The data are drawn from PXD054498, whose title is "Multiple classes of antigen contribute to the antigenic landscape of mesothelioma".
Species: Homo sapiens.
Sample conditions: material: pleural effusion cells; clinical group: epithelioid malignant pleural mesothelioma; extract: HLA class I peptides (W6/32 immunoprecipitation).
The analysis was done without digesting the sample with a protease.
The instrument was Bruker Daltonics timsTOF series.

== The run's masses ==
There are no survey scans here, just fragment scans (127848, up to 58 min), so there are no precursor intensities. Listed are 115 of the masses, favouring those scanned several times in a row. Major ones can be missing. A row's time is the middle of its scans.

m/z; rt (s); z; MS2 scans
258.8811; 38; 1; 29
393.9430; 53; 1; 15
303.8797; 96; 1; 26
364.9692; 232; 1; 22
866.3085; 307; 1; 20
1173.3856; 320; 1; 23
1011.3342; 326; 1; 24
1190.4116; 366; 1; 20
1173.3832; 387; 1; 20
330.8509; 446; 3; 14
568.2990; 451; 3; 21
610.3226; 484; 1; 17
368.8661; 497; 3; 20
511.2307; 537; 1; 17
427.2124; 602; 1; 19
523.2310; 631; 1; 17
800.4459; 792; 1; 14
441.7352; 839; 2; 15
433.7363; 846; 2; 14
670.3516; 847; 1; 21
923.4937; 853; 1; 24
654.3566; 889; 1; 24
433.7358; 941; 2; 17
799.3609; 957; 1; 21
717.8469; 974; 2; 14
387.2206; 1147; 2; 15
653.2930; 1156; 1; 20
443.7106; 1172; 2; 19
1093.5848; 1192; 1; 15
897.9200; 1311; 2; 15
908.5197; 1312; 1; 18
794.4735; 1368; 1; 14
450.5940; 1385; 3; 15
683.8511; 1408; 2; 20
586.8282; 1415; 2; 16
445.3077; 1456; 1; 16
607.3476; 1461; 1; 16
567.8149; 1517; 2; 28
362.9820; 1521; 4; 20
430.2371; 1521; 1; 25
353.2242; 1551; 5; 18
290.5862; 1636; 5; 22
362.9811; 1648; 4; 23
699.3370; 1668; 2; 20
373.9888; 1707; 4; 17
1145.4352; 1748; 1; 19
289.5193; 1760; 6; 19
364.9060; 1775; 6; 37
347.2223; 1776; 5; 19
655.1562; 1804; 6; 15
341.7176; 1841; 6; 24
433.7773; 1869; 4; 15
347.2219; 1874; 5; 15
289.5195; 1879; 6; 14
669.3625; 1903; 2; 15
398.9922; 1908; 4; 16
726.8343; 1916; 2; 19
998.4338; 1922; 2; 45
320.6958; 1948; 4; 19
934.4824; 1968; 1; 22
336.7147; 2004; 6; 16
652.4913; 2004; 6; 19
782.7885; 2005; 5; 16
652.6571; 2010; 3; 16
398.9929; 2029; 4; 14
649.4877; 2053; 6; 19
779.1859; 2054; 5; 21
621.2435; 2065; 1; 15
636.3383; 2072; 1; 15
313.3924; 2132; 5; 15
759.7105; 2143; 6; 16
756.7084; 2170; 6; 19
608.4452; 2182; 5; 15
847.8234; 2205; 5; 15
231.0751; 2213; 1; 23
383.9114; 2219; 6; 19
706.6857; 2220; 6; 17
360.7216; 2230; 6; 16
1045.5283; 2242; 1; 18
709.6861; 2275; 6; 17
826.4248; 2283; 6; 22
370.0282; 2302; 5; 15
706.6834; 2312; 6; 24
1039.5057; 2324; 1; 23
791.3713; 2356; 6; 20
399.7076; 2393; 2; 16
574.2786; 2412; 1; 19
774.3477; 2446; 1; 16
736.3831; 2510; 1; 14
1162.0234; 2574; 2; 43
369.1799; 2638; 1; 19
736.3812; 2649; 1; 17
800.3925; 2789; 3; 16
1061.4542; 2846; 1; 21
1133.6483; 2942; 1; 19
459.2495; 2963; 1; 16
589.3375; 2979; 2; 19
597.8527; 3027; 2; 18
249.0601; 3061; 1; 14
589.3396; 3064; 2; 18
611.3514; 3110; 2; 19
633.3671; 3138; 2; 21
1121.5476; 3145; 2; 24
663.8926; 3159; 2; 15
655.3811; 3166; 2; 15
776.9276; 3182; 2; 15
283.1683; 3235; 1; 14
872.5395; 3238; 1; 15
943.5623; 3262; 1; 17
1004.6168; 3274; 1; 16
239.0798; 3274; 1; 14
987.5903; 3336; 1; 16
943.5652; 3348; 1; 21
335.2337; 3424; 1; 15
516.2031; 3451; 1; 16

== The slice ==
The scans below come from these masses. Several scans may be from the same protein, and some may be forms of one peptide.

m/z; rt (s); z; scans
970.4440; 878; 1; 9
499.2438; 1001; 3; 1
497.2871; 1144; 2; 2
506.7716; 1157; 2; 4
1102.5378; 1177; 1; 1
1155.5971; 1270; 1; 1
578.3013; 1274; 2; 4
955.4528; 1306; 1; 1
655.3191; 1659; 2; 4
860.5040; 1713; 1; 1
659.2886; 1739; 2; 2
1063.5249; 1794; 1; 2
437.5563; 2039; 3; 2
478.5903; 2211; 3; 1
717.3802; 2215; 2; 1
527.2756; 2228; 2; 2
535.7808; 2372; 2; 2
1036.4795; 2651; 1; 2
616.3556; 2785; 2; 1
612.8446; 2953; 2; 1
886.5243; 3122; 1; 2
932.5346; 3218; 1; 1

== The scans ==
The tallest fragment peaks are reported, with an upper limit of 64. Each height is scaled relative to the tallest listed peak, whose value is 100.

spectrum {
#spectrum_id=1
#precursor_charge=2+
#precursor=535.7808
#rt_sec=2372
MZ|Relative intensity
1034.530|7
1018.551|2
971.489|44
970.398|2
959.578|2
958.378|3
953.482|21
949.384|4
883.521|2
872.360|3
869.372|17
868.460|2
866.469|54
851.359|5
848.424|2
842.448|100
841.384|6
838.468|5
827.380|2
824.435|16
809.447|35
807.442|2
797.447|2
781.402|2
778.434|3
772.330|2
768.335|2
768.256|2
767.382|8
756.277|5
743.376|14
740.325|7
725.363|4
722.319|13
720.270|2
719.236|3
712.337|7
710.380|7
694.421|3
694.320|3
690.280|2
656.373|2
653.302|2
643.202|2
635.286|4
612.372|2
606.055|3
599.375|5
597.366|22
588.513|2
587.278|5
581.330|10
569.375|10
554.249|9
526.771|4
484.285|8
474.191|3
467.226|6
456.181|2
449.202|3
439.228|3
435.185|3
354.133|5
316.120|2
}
Ions assigned: 842.448 y7; 866.469 b8; 971.489 y8; 809.447 b7; 597.366 b5; 953.482 y8-H2O; 824.435 y7-H2O; 743.376 y6; 569.375 a5; 484.285 b4; 838.468 a8; 587.278 y5; 725.363 y6-H2O; 694.421 b6; 474.191 y4; 456.181 y4-H2O
Candidate: VEVRLPDGW [secure]

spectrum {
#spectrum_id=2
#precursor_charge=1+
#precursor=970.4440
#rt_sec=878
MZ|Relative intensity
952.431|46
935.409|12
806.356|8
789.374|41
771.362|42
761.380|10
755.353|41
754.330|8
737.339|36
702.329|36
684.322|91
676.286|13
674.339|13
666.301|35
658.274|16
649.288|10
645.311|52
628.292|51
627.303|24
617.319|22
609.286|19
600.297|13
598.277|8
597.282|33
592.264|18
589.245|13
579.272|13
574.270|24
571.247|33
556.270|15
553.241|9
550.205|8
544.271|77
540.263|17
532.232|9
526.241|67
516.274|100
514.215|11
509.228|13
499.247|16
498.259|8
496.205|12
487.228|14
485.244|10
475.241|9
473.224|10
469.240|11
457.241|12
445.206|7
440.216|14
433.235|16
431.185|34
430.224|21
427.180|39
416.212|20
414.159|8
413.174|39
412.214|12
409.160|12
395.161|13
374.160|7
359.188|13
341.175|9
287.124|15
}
Ions assigned: 516.274 a6; 684.322 y7; 544.271 b6; 526.241 b6-H2O; 645.311 b7; 628.292 b7-NH3; 952.431 p-H2O; 771.362 b9-H2O; 789.374 b9; 755.353 y8; 413.174 b5-H2O; 427.180 y4; 702.329 b8; 737.339 y8-H2O; 666.301 y7-H2O; 431.185 b5; 597.282 y6; 627.303 b7-H2O; 617.319 a7; 540.263 y5; 287.124 b3; 674.339 a8; 579.272 y6-H2O; 359.188 internal SGIT; 761.380 a9; 414.159 b5-NH3; 598.277 y6 iso1; 374.160 b4
Candidate: SQASGITGSY [secure]

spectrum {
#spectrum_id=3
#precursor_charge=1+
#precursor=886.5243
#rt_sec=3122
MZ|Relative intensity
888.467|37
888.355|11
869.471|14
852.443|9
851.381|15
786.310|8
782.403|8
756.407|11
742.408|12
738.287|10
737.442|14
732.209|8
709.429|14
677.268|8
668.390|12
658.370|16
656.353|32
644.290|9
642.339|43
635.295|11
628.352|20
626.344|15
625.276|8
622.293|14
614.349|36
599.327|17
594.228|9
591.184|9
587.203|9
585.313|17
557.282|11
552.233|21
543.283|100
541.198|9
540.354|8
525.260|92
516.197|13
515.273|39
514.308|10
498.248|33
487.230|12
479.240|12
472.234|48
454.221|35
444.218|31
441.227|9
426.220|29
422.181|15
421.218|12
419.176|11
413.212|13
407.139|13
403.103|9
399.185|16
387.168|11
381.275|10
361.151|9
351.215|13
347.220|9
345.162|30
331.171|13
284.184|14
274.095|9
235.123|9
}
Ions assigned: 543.283 b6; 525.260 b6-H2O; 472.234 b5; 642.339 b7; 614.349 a7; 454.221 b5-H2O; 869.471 p-NH3; 737.442 b8-H2O; 274.095 b3
Candidate: SEGVVAVLL [secure]

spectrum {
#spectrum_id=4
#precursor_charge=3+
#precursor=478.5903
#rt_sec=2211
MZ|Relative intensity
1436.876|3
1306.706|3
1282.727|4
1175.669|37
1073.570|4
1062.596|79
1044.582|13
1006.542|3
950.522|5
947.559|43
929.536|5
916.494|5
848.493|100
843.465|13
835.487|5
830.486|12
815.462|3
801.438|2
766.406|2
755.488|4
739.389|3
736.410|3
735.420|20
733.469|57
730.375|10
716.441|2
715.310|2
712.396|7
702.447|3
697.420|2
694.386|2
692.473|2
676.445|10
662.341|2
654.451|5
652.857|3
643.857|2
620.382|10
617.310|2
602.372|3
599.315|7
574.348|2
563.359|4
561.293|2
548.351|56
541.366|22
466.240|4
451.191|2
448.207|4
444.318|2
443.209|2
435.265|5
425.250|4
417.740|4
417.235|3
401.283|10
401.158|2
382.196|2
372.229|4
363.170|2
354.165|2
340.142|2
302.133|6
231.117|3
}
Ions assigned: 848.493 y7; 733.469 y6; 548.351 y4; 947.559 y8; 1175.669 y10; 1044.582 y9-H2O; 830.486 y7-H2O; 401.283 y3; 676.445 y5; 652.857 y11^2; 643.857 y11-H2O^2; 354.165 b3-H2O; 716.441 y6-NH3; 443.209 internal IDVD
Candidate: EEIDVDGKFIRL [secure]

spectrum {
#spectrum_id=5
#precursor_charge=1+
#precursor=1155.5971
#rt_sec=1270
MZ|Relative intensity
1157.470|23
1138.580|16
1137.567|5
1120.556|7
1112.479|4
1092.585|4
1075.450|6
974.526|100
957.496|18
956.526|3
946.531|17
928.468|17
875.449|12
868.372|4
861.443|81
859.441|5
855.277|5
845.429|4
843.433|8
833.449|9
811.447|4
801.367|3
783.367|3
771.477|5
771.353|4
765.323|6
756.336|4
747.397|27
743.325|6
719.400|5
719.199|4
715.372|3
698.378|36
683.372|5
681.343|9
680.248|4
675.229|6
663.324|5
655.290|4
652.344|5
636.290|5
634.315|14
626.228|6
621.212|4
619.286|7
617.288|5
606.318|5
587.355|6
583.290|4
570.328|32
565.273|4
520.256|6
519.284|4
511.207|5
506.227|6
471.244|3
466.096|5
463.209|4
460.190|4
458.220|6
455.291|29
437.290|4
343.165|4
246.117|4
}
Ions assigned: 974.526 b8; 861.443 b7; 698.378 b6; 570.328 b5; 455.291 b4; 957.496 b8-NH3; 928.468 y7; 946.531 a8; 1138.580 p-NH3; 833.449 a7; 681.343 b6-NH3; 843.433 b7-H2O; 506.227 internal VDQY; 458.220 y3; 1137.567 p-H2O; 437.290 b4-H2O; 783.367 y6-NH3; 956.526 b8-H2O
Candidate: VQKVDQYLY [secure]

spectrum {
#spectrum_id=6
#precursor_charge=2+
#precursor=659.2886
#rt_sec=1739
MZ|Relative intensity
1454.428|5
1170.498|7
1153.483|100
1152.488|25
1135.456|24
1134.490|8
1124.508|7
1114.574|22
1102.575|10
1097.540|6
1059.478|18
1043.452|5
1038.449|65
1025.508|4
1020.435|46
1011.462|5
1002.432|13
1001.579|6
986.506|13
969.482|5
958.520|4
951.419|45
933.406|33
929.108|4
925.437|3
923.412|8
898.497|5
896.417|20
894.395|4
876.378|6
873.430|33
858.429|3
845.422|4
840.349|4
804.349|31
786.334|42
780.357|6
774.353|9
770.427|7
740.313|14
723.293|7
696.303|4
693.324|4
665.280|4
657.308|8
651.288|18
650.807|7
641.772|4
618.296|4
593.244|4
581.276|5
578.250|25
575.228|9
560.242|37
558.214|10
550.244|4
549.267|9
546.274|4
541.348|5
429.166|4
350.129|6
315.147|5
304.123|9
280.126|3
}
Ions assigned: 1038.449 b8; 1020.435 b8-H2O; 951.419 b7; 786.334 b6-H2O; 560.242 b4-H2O; 933.406 b7-H2O; 804.349 b6; 1152.488 b9; 578.250 b4; 1135.456 b9-NH3; 896.417 y7; 1059.478 y8; 740.313 y6; 1134.490 b9-H2O; 657.308 b5-H2O; 923.412 a7; 723.293 y6-NH3; 1170.498 y9-H2O; 350.129 y3-NH3; 280.126 y2
Candidate: EEYRPEFSNF [secure]

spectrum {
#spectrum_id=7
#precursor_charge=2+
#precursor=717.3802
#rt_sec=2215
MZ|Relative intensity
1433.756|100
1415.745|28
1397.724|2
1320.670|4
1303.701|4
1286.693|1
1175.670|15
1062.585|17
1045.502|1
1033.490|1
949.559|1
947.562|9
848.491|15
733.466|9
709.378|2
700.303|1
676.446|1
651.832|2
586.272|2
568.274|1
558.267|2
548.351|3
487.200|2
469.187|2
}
The same neutral mass as scan 4, at another charge and at about the same time. The peaks in common include that scan's y4, y5, y6, y7, y8 and y10.
Ions assigned: 1433.756 p; 1062.585 y9; 848.491 y7; 1175.670 y10; 733.466 y6; 947.562 y8; 548.351 y4; 487.200 b4; 651.832 b11^2; 469.187 b4-H2O; 558.267 a5; 586.272 b5; 1286.693 y11-H2O; 676.446 y5
Candidate: EEIDVDGKFIRL [secure]

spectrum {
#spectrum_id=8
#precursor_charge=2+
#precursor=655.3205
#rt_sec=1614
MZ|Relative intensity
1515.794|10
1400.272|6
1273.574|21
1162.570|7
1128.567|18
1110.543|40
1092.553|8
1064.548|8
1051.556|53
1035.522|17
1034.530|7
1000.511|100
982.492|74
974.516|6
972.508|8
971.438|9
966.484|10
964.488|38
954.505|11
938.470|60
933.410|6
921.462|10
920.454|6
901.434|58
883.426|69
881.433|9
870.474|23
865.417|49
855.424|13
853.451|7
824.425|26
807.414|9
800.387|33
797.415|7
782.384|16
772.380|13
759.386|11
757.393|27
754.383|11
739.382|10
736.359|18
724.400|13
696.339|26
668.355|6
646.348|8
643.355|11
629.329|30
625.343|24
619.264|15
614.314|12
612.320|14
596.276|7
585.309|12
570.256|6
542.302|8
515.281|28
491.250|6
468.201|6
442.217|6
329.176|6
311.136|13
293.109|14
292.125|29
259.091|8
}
Ions assigned: 1000.511 b8; 982.492 b8-H2O; 883.426 b7-H2O; 938.470 y7; 901.434 b7; 1051.556 y8; 1110.543 b9-H2O; 800.387 b6; 292.125 y2-H2O; 824.425 y6; 696.339 y5; 1128.567 b9; 782.384 b6-H2O; 293.109 y2-NH3; 614.314 b5; 921.462 y7-NH3; 807.414 y6-NH3; 259.091 b2; 542.302 internal INKW; 972.508 a8; 1034.530 y8-NH3; 1162.570 y9-H2O; 329.176 internal TVQ; 468.201 b4-H2O; 920.454 y7-H2O; 442.217 b7-H2O^2
Candidate: EEINKWTVQY [secure]

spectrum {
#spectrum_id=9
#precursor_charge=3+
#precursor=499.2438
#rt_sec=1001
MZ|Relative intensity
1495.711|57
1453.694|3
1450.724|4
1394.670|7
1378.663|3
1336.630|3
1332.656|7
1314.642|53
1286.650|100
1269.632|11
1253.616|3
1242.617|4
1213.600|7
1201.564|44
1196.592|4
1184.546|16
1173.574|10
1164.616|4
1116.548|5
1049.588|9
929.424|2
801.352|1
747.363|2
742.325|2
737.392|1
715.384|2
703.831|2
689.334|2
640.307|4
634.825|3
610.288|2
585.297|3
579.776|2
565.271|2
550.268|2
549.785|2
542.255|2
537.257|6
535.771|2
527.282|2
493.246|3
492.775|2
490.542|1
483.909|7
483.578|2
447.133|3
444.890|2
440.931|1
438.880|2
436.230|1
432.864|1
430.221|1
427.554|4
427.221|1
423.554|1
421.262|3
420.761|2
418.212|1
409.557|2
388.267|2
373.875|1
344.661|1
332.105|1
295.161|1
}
Ions assigned: 1286.650 a11; 1495.711 p; 1314.642 b11; 1201.564 b10; 1184.546 b10-NH3; 1173.574 a10; 1049.588 y8; 1394.670 y11; 537.257 b8^2; 1164.616 y9; 493.246 p-H2O^3; 447.133 b4; 689.334 y11-NH3^2; 295.161 y2; 332.105 b3; 427.221 y10^3; 737.392 y6
Candidate: TDDDRRWKAGLY [secure]

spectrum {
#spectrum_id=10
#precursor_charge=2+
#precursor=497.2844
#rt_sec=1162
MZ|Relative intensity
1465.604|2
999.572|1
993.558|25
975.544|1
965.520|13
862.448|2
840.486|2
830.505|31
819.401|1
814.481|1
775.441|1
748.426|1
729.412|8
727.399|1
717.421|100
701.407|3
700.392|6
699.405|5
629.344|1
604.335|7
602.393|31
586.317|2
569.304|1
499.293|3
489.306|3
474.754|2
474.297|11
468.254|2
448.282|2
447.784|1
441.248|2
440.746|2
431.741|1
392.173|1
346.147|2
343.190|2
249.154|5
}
Ions assigned: 717.421 y6; 602.393 y5; 830.505 y7; 993.558 p; 474.297 y4; 700.392 y6-NH3; 249.154 a2; 699.405 y6-H2O; 499.293 internal DKVR; 701.407 y6-NH3 iso1; 343.190 internal DKV; 392.173 b3; 775.441 b6; 431.741 b7^2
Candidate: YIDKVRSL [secure]

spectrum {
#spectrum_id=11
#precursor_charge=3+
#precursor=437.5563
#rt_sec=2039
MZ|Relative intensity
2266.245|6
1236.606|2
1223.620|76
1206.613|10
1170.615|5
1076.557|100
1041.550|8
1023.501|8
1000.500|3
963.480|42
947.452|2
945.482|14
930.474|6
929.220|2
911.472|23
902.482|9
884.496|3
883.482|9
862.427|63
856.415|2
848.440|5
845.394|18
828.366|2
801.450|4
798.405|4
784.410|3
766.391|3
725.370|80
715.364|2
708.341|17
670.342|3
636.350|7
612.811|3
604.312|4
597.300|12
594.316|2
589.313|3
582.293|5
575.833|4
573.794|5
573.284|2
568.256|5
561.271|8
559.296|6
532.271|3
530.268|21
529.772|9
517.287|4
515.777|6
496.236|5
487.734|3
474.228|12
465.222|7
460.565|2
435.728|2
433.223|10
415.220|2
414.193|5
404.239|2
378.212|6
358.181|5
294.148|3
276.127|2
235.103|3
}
Ions assigned: 1076.557 y8; 725.370 y5; 1223.620 y9; 862.427 y6; 963.480 y7; 530.268 y8-NH3^2; 845.394 y6-NH3; 708.341 y5-NH3; 945.482 y7-H2O; 597.300 y4; 1206.613 y9-NH3; 529.772 y8-H2O^2; 235.103 b2; 1000.500 b8-NH3; 294.148 y2; 435.728 b7^2; 573.284 b9^2; 276.127 y2-H2O
Candidate: SFLTHQRFQF [secure]

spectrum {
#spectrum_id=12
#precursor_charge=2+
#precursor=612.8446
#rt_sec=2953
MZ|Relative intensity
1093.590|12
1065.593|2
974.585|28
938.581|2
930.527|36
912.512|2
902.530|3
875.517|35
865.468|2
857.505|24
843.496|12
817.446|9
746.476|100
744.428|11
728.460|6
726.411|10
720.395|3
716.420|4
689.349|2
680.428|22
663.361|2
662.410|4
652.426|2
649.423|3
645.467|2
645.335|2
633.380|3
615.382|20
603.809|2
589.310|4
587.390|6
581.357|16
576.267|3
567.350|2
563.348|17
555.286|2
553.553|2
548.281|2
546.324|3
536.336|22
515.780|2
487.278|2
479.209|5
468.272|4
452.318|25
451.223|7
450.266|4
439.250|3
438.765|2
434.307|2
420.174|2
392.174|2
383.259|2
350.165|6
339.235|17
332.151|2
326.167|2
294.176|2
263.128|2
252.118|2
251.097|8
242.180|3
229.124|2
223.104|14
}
Ions assigned: 746.476 y6; 930.527 b8; 875.517 y7; 974.585 y8; 452.318 internal PLKL; 857.505 y7-H2O; 536.336 y4; 615.382 internal PLKLY; 339.235 internal PLK; 223.104 a2; 1093.590 b9; 817.446 b7; 251.097 b2; 350.165 b3; 479.209 b4; 468.272 internal EPLK; 902.530 a8; 649.423 y5; 439.250 internal VEPL; 576.267 b5; 242.180 internal LK; 912.512 b8-H2O; 1065.593 a9; 689.349 b6; 332.151 b3-H2O; 392.174 internal YVE; 326.167 internal VEP
Candidate: SYVEPLKLYL [secure]

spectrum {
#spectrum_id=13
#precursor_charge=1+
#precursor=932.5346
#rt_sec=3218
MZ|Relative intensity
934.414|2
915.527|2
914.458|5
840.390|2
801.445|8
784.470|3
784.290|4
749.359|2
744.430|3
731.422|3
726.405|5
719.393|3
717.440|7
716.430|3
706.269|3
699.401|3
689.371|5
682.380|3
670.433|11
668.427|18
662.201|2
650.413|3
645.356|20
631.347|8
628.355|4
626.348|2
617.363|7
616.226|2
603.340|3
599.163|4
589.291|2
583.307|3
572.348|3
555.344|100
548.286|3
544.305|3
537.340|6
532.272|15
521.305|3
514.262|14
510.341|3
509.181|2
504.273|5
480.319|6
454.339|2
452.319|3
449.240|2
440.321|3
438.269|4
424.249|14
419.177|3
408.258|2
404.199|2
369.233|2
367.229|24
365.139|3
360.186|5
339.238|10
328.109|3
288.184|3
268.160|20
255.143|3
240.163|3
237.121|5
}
Ions assigned: 555.344 y6; 367.229 internal PGIV; 268.160 internal LPG; 645.356 b6; 668.427 y7; 532.272 b5; 424.249 internal PGIVG; 514.262 b5-H2O; 801.445 b8; 617.363 a6; 726.405 b7-H2O; 504.273 a5; 237.121 a2; 744.430 b7; 716.430 a7
Candidate: TYLPGIVGL [secure]

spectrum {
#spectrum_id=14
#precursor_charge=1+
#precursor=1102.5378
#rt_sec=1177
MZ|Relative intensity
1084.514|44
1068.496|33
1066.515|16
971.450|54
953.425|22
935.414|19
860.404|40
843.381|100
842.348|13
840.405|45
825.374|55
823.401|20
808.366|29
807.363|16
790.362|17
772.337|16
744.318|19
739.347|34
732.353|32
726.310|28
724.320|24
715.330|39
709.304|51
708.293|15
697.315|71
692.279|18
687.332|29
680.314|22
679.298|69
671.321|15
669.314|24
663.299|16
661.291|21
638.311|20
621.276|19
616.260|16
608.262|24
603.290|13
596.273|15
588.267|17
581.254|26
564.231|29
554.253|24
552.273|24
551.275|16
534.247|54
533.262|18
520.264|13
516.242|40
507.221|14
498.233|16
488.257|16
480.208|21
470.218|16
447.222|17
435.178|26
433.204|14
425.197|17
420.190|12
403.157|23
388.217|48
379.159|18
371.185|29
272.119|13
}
Ions assigned: 843.381 b7; 697.315 b6-H2O; 825.374 b7-H2O; 534.247 b5-H2O; 971.450 b8; 388.217 y3; 840.405 y7; 1084.514 p-H2O; 715.330 b6; 739.347 y6; 687.332 a6; 552.273 b5; 953.425 b8-H2O; 480.208 internal TSYQ; 638.311 y5; 823.401 y7-NH3; 621.276 y5-NH3; 533.262 y4-H2O; 379.159 internal SYQ; 447.222 b4-H2O; 551.275 y4; 507.221 internal SYQQ; 420.190 internal YQQ
Candidate: VYTTSYQQI [secure]

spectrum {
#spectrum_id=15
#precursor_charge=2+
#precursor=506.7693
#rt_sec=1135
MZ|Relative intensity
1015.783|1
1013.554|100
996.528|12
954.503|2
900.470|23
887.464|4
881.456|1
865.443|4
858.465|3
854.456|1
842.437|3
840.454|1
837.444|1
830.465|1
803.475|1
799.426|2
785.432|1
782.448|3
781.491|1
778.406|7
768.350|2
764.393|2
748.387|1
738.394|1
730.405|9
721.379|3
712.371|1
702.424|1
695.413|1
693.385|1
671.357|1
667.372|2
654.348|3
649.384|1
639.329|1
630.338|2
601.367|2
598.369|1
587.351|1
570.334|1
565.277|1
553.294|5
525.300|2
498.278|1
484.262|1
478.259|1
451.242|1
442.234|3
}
Ions assigned: no assignments
Candidate: no peptide assigned

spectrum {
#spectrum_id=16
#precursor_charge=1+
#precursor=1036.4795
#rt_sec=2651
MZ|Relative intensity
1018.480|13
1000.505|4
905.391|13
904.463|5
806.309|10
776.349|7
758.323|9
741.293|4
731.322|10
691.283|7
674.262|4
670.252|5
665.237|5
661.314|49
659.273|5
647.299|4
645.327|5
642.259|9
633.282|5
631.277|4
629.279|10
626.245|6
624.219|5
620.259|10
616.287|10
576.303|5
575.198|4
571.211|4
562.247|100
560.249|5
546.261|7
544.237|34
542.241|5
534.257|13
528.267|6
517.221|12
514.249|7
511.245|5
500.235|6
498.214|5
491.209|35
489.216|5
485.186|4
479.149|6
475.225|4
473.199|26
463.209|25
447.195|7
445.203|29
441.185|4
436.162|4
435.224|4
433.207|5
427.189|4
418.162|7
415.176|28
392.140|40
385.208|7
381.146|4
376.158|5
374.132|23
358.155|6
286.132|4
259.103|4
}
Ions assigned: 562.247 b5; 661.314 b6; 392.140 b3; 491.209 b4; 544.237 b5-H2O; 415.176 internal AVDE; 473.199 b4-H2O; 463.209 a4; 534.257 a5; 1018.480 p-H2O; 905.391 b8; 758.323 b7-H2O; 385.208 internal DVAV; 776.349 b7; 546.261 y5; 358.155 y3-H2O; 528.267 y5-H2O; 645.327 y6; 376.158 y3; 433.207 internal FDVA; 286.132 internal DVA; 475.225 y4
Candidate: EFDVAVDEL [secure]

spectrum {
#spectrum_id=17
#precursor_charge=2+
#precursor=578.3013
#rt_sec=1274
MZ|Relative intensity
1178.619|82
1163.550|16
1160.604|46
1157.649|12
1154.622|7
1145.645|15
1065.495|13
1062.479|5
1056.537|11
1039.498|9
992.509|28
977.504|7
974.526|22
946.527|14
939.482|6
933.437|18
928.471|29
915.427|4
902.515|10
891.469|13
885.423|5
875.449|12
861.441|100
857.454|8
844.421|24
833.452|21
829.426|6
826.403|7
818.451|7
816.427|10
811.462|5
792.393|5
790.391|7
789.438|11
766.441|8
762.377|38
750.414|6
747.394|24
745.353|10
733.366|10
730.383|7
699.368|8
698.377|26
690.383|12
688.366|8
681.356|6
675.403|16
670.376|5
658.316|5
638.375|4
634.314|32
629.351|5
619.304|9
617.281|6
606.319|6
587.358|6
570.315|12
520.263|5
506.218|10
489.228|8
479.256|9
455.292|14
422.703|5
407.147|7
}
Same neutral mass as scan 5, in a different charge state and at about the same time. Shared peaks include that scan's b4, b5, b6, b7, b8 and y7.
Ions assigned: 861.441 b7; 928.471 y7; 698.377 b6; 844.421 b7-NH3; 974.526 b8; 833.452 a7; 455.292 b4; 946.527 a8; 570.315 b5; 1056.537 y8; 506.218 internal VDQY; 1039.498 y8-NH3; 479.256 b8-NH3^2; 407.147 internal DQY; 681.356 b6-NH3; 520.263 y8-NH3^2; 670.376 a6
Candidate: VQKVDQYLY [secure]

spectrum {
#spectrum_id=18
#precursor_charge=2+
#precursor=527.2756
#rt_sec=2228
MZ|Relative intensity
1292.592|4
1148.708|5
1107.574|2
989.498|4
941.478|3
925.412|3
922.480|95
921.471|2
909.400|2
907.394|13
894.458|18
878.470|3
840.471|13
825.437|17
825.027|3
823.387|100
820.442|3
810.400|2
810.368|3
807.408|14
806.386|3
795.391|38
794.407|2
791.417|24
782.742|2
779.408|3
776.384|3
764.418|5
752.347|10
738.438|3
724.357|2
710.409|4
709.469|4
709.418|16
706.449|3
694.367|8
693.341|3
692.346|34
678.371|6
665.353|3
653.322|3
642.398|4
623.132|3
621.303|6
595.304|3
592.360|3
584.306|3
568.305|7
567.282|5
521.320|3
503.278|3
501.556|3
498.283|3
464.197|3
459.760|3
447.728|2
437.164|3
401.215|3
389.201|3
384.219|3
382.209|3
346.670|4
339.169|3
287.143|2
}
Ions assigned: 823.387 b7; 922.480 b8; 795.391 a7; 692.346 internal PFRGYA; 894.458 a8; 825.437 y7; 752.347 b6; 621.303 internal PFRGY; 678.371 y6; 693.341 internal PFRGYA iso1; 806.386 b7-NH3; 724.357 a6
Candidate: MPFRGYAVL [favoured]

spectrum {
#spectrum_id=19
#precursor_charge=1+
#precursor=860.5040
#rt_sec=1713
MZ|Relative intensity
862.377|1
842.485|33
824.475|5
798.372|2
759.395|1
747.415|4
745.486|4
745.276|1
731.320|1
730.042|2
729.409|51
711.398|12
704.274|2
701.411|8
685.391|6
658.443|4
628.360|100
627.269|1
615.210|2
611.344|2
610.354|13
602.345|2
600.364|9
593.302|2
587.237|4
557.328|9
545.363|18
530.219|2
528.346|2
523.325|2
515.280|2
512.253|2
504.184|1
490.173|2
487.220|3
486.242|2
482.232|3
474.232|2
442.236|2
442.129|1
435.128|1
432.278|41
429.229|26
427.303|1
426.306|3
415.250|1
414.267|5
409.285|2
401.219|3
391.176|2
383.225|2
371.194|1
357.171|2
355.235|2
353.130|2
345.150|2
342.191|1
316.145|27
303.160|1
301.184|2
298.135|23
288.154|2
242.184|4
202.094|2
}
Ions assigned: 628.360 b6; 729.409 b7; 432.278 y4; 842.485 p-H2O; 316.145 b3; 429.229 b4; 545.363 y5; 610.354 b6-H2O; 711.398 b7-H2O; 557.328 b5; 600.364 a6; 701.411 a7; 414.267 y4-H2O; 745.486 y7; 242.184 internal IK; 658.443 y6; 426.306 internal LIKA; 611.344 b6-NH3; 528.346 y5-NH3; 288.154 a3; 301.184 internal KAT; 427.303 internal LIKA iso1; 415.250 y4-NH3
Candidate: DSLIKATI [secure]

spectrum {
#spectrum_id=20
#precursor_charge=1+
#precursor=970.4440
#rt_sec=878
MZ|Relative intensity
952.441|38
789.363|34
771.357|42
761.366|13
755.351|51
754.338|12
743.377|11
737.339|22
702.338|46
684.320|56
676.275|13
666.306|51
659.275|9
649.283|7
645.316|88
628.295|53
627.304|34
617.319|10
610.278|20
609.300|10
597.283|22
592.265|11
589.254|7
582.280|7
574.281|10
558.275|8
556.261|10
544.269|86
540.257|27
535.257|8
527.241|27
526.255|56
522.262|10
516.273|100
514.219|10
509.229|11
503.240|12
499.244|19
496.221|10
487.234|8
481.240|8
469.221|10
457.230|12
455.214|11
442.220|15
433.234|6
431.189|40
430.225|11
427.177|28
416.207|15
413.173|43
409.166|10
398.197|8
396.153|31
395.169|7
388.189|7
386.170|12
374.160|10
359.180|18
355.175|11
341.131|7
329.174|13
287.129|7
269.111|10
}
The same precursor as scan 2 and at about the same time. Recurring here: that scan's b7, b8, b9, y4, y5, y6, y7 and y8.
Ions assigned: 516.273 a6; 645.316 b7; 544.269 b6; 684.320 y7; 526.255 b6-H2O; 628.295 b7-NH3; 666.306 y7-H2O; 755.351 y8; 702.338 b8; 413.173 b5-H2O; 771.357 b9-H2O; 431.189 b5; 952.441 p-H2O; 789.363 b9; 627.304 b7-H2O; 427.177 y4; 527.241 b6-NH3; 540.257 y5; 737.339 y8-H2O; 597.283 y6; 761.366 a9; 329.174 internal ASGI; 522.262 y5-H2O; 409.166 y4-H2O; 617.319 a7; 374.160 b4; 269.111 y2; 287.129 b3
Candidate: SQASGITGSY [secure]

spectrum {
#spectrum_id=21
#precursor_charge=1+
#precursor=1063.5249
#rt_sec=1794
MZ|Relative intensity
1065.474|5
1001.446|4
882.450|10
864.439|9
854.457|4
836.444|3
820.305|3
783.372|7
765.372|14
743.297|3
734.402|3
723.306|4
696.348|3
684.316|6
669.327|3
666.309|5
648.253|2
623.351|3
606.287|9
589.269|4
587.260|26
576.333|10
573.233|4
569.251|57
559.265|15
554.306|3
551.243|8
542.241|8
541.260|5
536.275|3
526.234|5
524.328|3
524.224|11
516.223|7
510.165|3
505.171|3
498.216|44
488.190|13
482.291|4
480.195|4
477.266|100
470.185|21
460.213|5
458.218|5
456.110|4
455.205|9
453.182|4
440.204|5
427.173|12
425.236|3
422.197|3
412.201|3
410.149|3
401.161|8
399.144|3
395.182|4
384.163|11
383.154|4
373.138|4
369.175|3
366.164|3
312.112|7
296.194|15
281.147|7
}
Ions assigned: 477.266 y4; 569.251 b6-H2O; 587.260 b6; 470.185 b5-H2O; 559.265 a6; 296.194 internal VPV; 765.372 b8-H2O; 488.190 b5; 576.333 y5; 882.450 b9; 864.439 b9-H2O; 401.161 b4; 281.147 y2; 783.372 b8; 684.316 b7; 666.309 b7-H2O; 854.457 a9; 734.402 y7
Candidate: EEAASVPVVY [secure]

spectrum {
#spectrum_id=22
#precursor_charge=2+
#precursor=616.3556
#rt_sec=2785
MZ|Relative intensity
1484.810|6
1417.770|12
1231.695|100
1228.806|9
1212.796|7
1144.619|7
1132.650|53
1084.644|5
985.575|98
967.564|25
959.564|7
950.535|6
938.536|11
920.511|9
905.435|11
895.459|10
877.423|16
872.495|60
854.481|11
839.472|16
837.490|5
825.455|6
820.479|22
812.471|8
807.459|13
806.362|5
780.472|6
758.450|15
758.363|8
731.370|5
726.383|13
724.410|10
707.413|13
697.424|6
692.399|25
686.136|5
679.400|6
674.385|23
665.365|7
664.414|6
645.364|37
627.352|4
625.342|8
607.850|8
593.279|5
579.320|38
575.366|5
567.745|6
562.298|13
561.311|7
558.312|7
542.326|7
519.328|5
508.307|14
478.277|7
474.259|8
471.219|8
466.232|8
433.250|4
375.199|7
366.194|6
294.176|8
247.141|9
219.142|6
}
Ions assigned: 1231.695 p; 985.575 y8; 872.495 y7; 1132.650 y9; 645.364 y5; 967.564 y8-H2O; 758.450 y6; 508.307 y4; 807.459 b7-H2O; 854.481 y7-H2O; 938.536 b8; 724.410 b6; 247.141 b2; 920.511 b8-H2O; 607.850 p-NH3^2; 474.259 b4; 294.176 y2; 466.232 internal NLHT; 558.312 y9-NH3^2; 478.277 internal LNLH; 375.199 internal FLN; 825.455 b7; 219.142 a2; 627.352 y5-H2O
Candidate: VFLNLHTLKF [secure]

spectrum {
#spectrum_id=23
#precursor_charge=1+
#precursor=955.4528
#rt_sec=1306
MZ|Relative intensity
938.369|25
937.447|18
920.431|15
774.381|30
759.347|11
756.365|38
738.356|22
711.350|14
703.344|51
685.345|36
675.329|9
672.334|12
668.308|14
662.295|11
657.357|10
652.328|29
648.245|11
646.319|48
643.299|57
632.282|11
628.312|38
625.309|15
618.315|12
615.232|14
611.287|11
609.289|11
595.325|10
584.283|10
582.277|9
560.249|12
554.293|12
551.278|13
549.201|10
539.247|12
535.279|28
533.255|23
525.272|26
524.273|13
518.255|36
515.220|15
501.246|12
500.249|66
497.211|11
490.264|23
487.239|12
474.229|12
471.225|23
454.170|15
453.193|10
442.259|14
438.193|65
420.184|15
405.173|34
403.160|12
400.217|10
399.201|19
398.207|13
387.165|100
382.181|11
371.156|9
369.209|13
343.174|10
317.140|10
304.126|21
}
Ions assigned: 387.165 b4-H2O; 500.249 b5-H2O; 438.193 y4; 703.344 b7; 646.319 b6; 628.312 b6-H2O; 756.365 b8-H2O; 518.255 b5; 685.345 b7-H2O; 405.173 b4; 774.381 b8; 652.328 y6; 490.264 a5; 304.126 b3; 937.447 p-H2O; 420.184 y4-H2O; 551.278 y5; 501.246 b5-H2O iso1; 618.315 a6; 400.217 internal TIQG
Candidate: TMATIQGAY [secure]

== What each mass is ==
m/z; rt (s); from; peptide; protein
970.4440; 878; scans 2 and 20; SQASGITGSY; MISP
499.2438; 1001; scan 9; TDDDRRWKAGLY; FASN
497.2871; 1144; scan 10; YIDKVRSL; LMNB1
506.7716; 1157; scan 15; not assigned; -
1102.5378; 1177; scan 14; VYTTSYQQI; NFYB
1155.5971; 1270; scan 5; VQKVDQYLY; HK2
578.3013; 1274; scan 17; VQKVDQYLY; HK2
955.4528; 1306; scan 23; TMATIQGAY; MFSD10
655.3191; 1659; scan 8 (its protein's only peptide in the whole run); EEINKWTVQY; PTPN9 (rests on one peptide)
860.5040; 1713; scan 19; DSLIKATI; H2AZ1 (or a close relative)
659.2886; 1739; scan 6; EEYRPEFSNF; PARP4
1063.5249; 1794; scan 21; EEAASVPVVY; FASN
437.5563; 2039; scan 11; SFLTHQRFQF; MFSD10
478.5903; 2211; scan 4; EEIDVDGKFIRL; LMNB1
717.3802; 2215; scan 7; EEIDVDGKFIRL; LMNB1
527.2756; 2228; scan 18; MPFRGYAVL (uncertain); FASN, if the peptide is right
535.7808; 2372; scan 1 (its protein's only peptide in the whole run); VEVRLPDGW; LOXL3 (rests on one peptide)
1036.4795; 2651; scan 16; EFDVAVDEL; HK2
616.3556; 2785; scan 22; VFLNLHTLKF; USP39
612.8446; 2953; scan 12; SYVEPLKLYL; NFYB
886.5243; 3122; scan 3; SEGVVAVLL; FASN
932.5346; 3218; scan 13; TYLPGIVGL; USP39

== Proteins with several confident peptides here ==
- Scans 3, 9 and 21: 3 peptides of Fatty acid synthase (FASN, P49327). These scans cover residues 34-45, 225-233 and 1643-1652 of its 2511 residues. Scan 18 may belong here too.
- Scans 4, 7 and 10: 2 peptides of Lamin-B1 (LMNB1, P20700). These scans cover residues 46-53 and 445-456 of its 586 residues.
- Scans 5, 16 and 17: 2 peptides of Hexokinase-2 (HK2, P52789). These scans cover residues 19-27 and 724-732 of its 917 residues.
- Scans 11 and 23: 2 peptides of Major facilitator superfamily domain-containing protein 10 (MFSD10, Q14728). These scans cover residues 294-303 and 318-326 of its 455 residues.
- Scans 12 and 14: 2 peptides of Nuclear transcription factor Y subunit beta (NFYB, P25208). These scans cover residues 129-138 and 190-198 of its 207 residues.
- Scans 13 and 22: 2 peptides of Ubiquitin carboxyl-terminal hydrolase 39 (USP39, Q53GS9). These scans cover residues 163-172 and 219-227 of its 565 residues.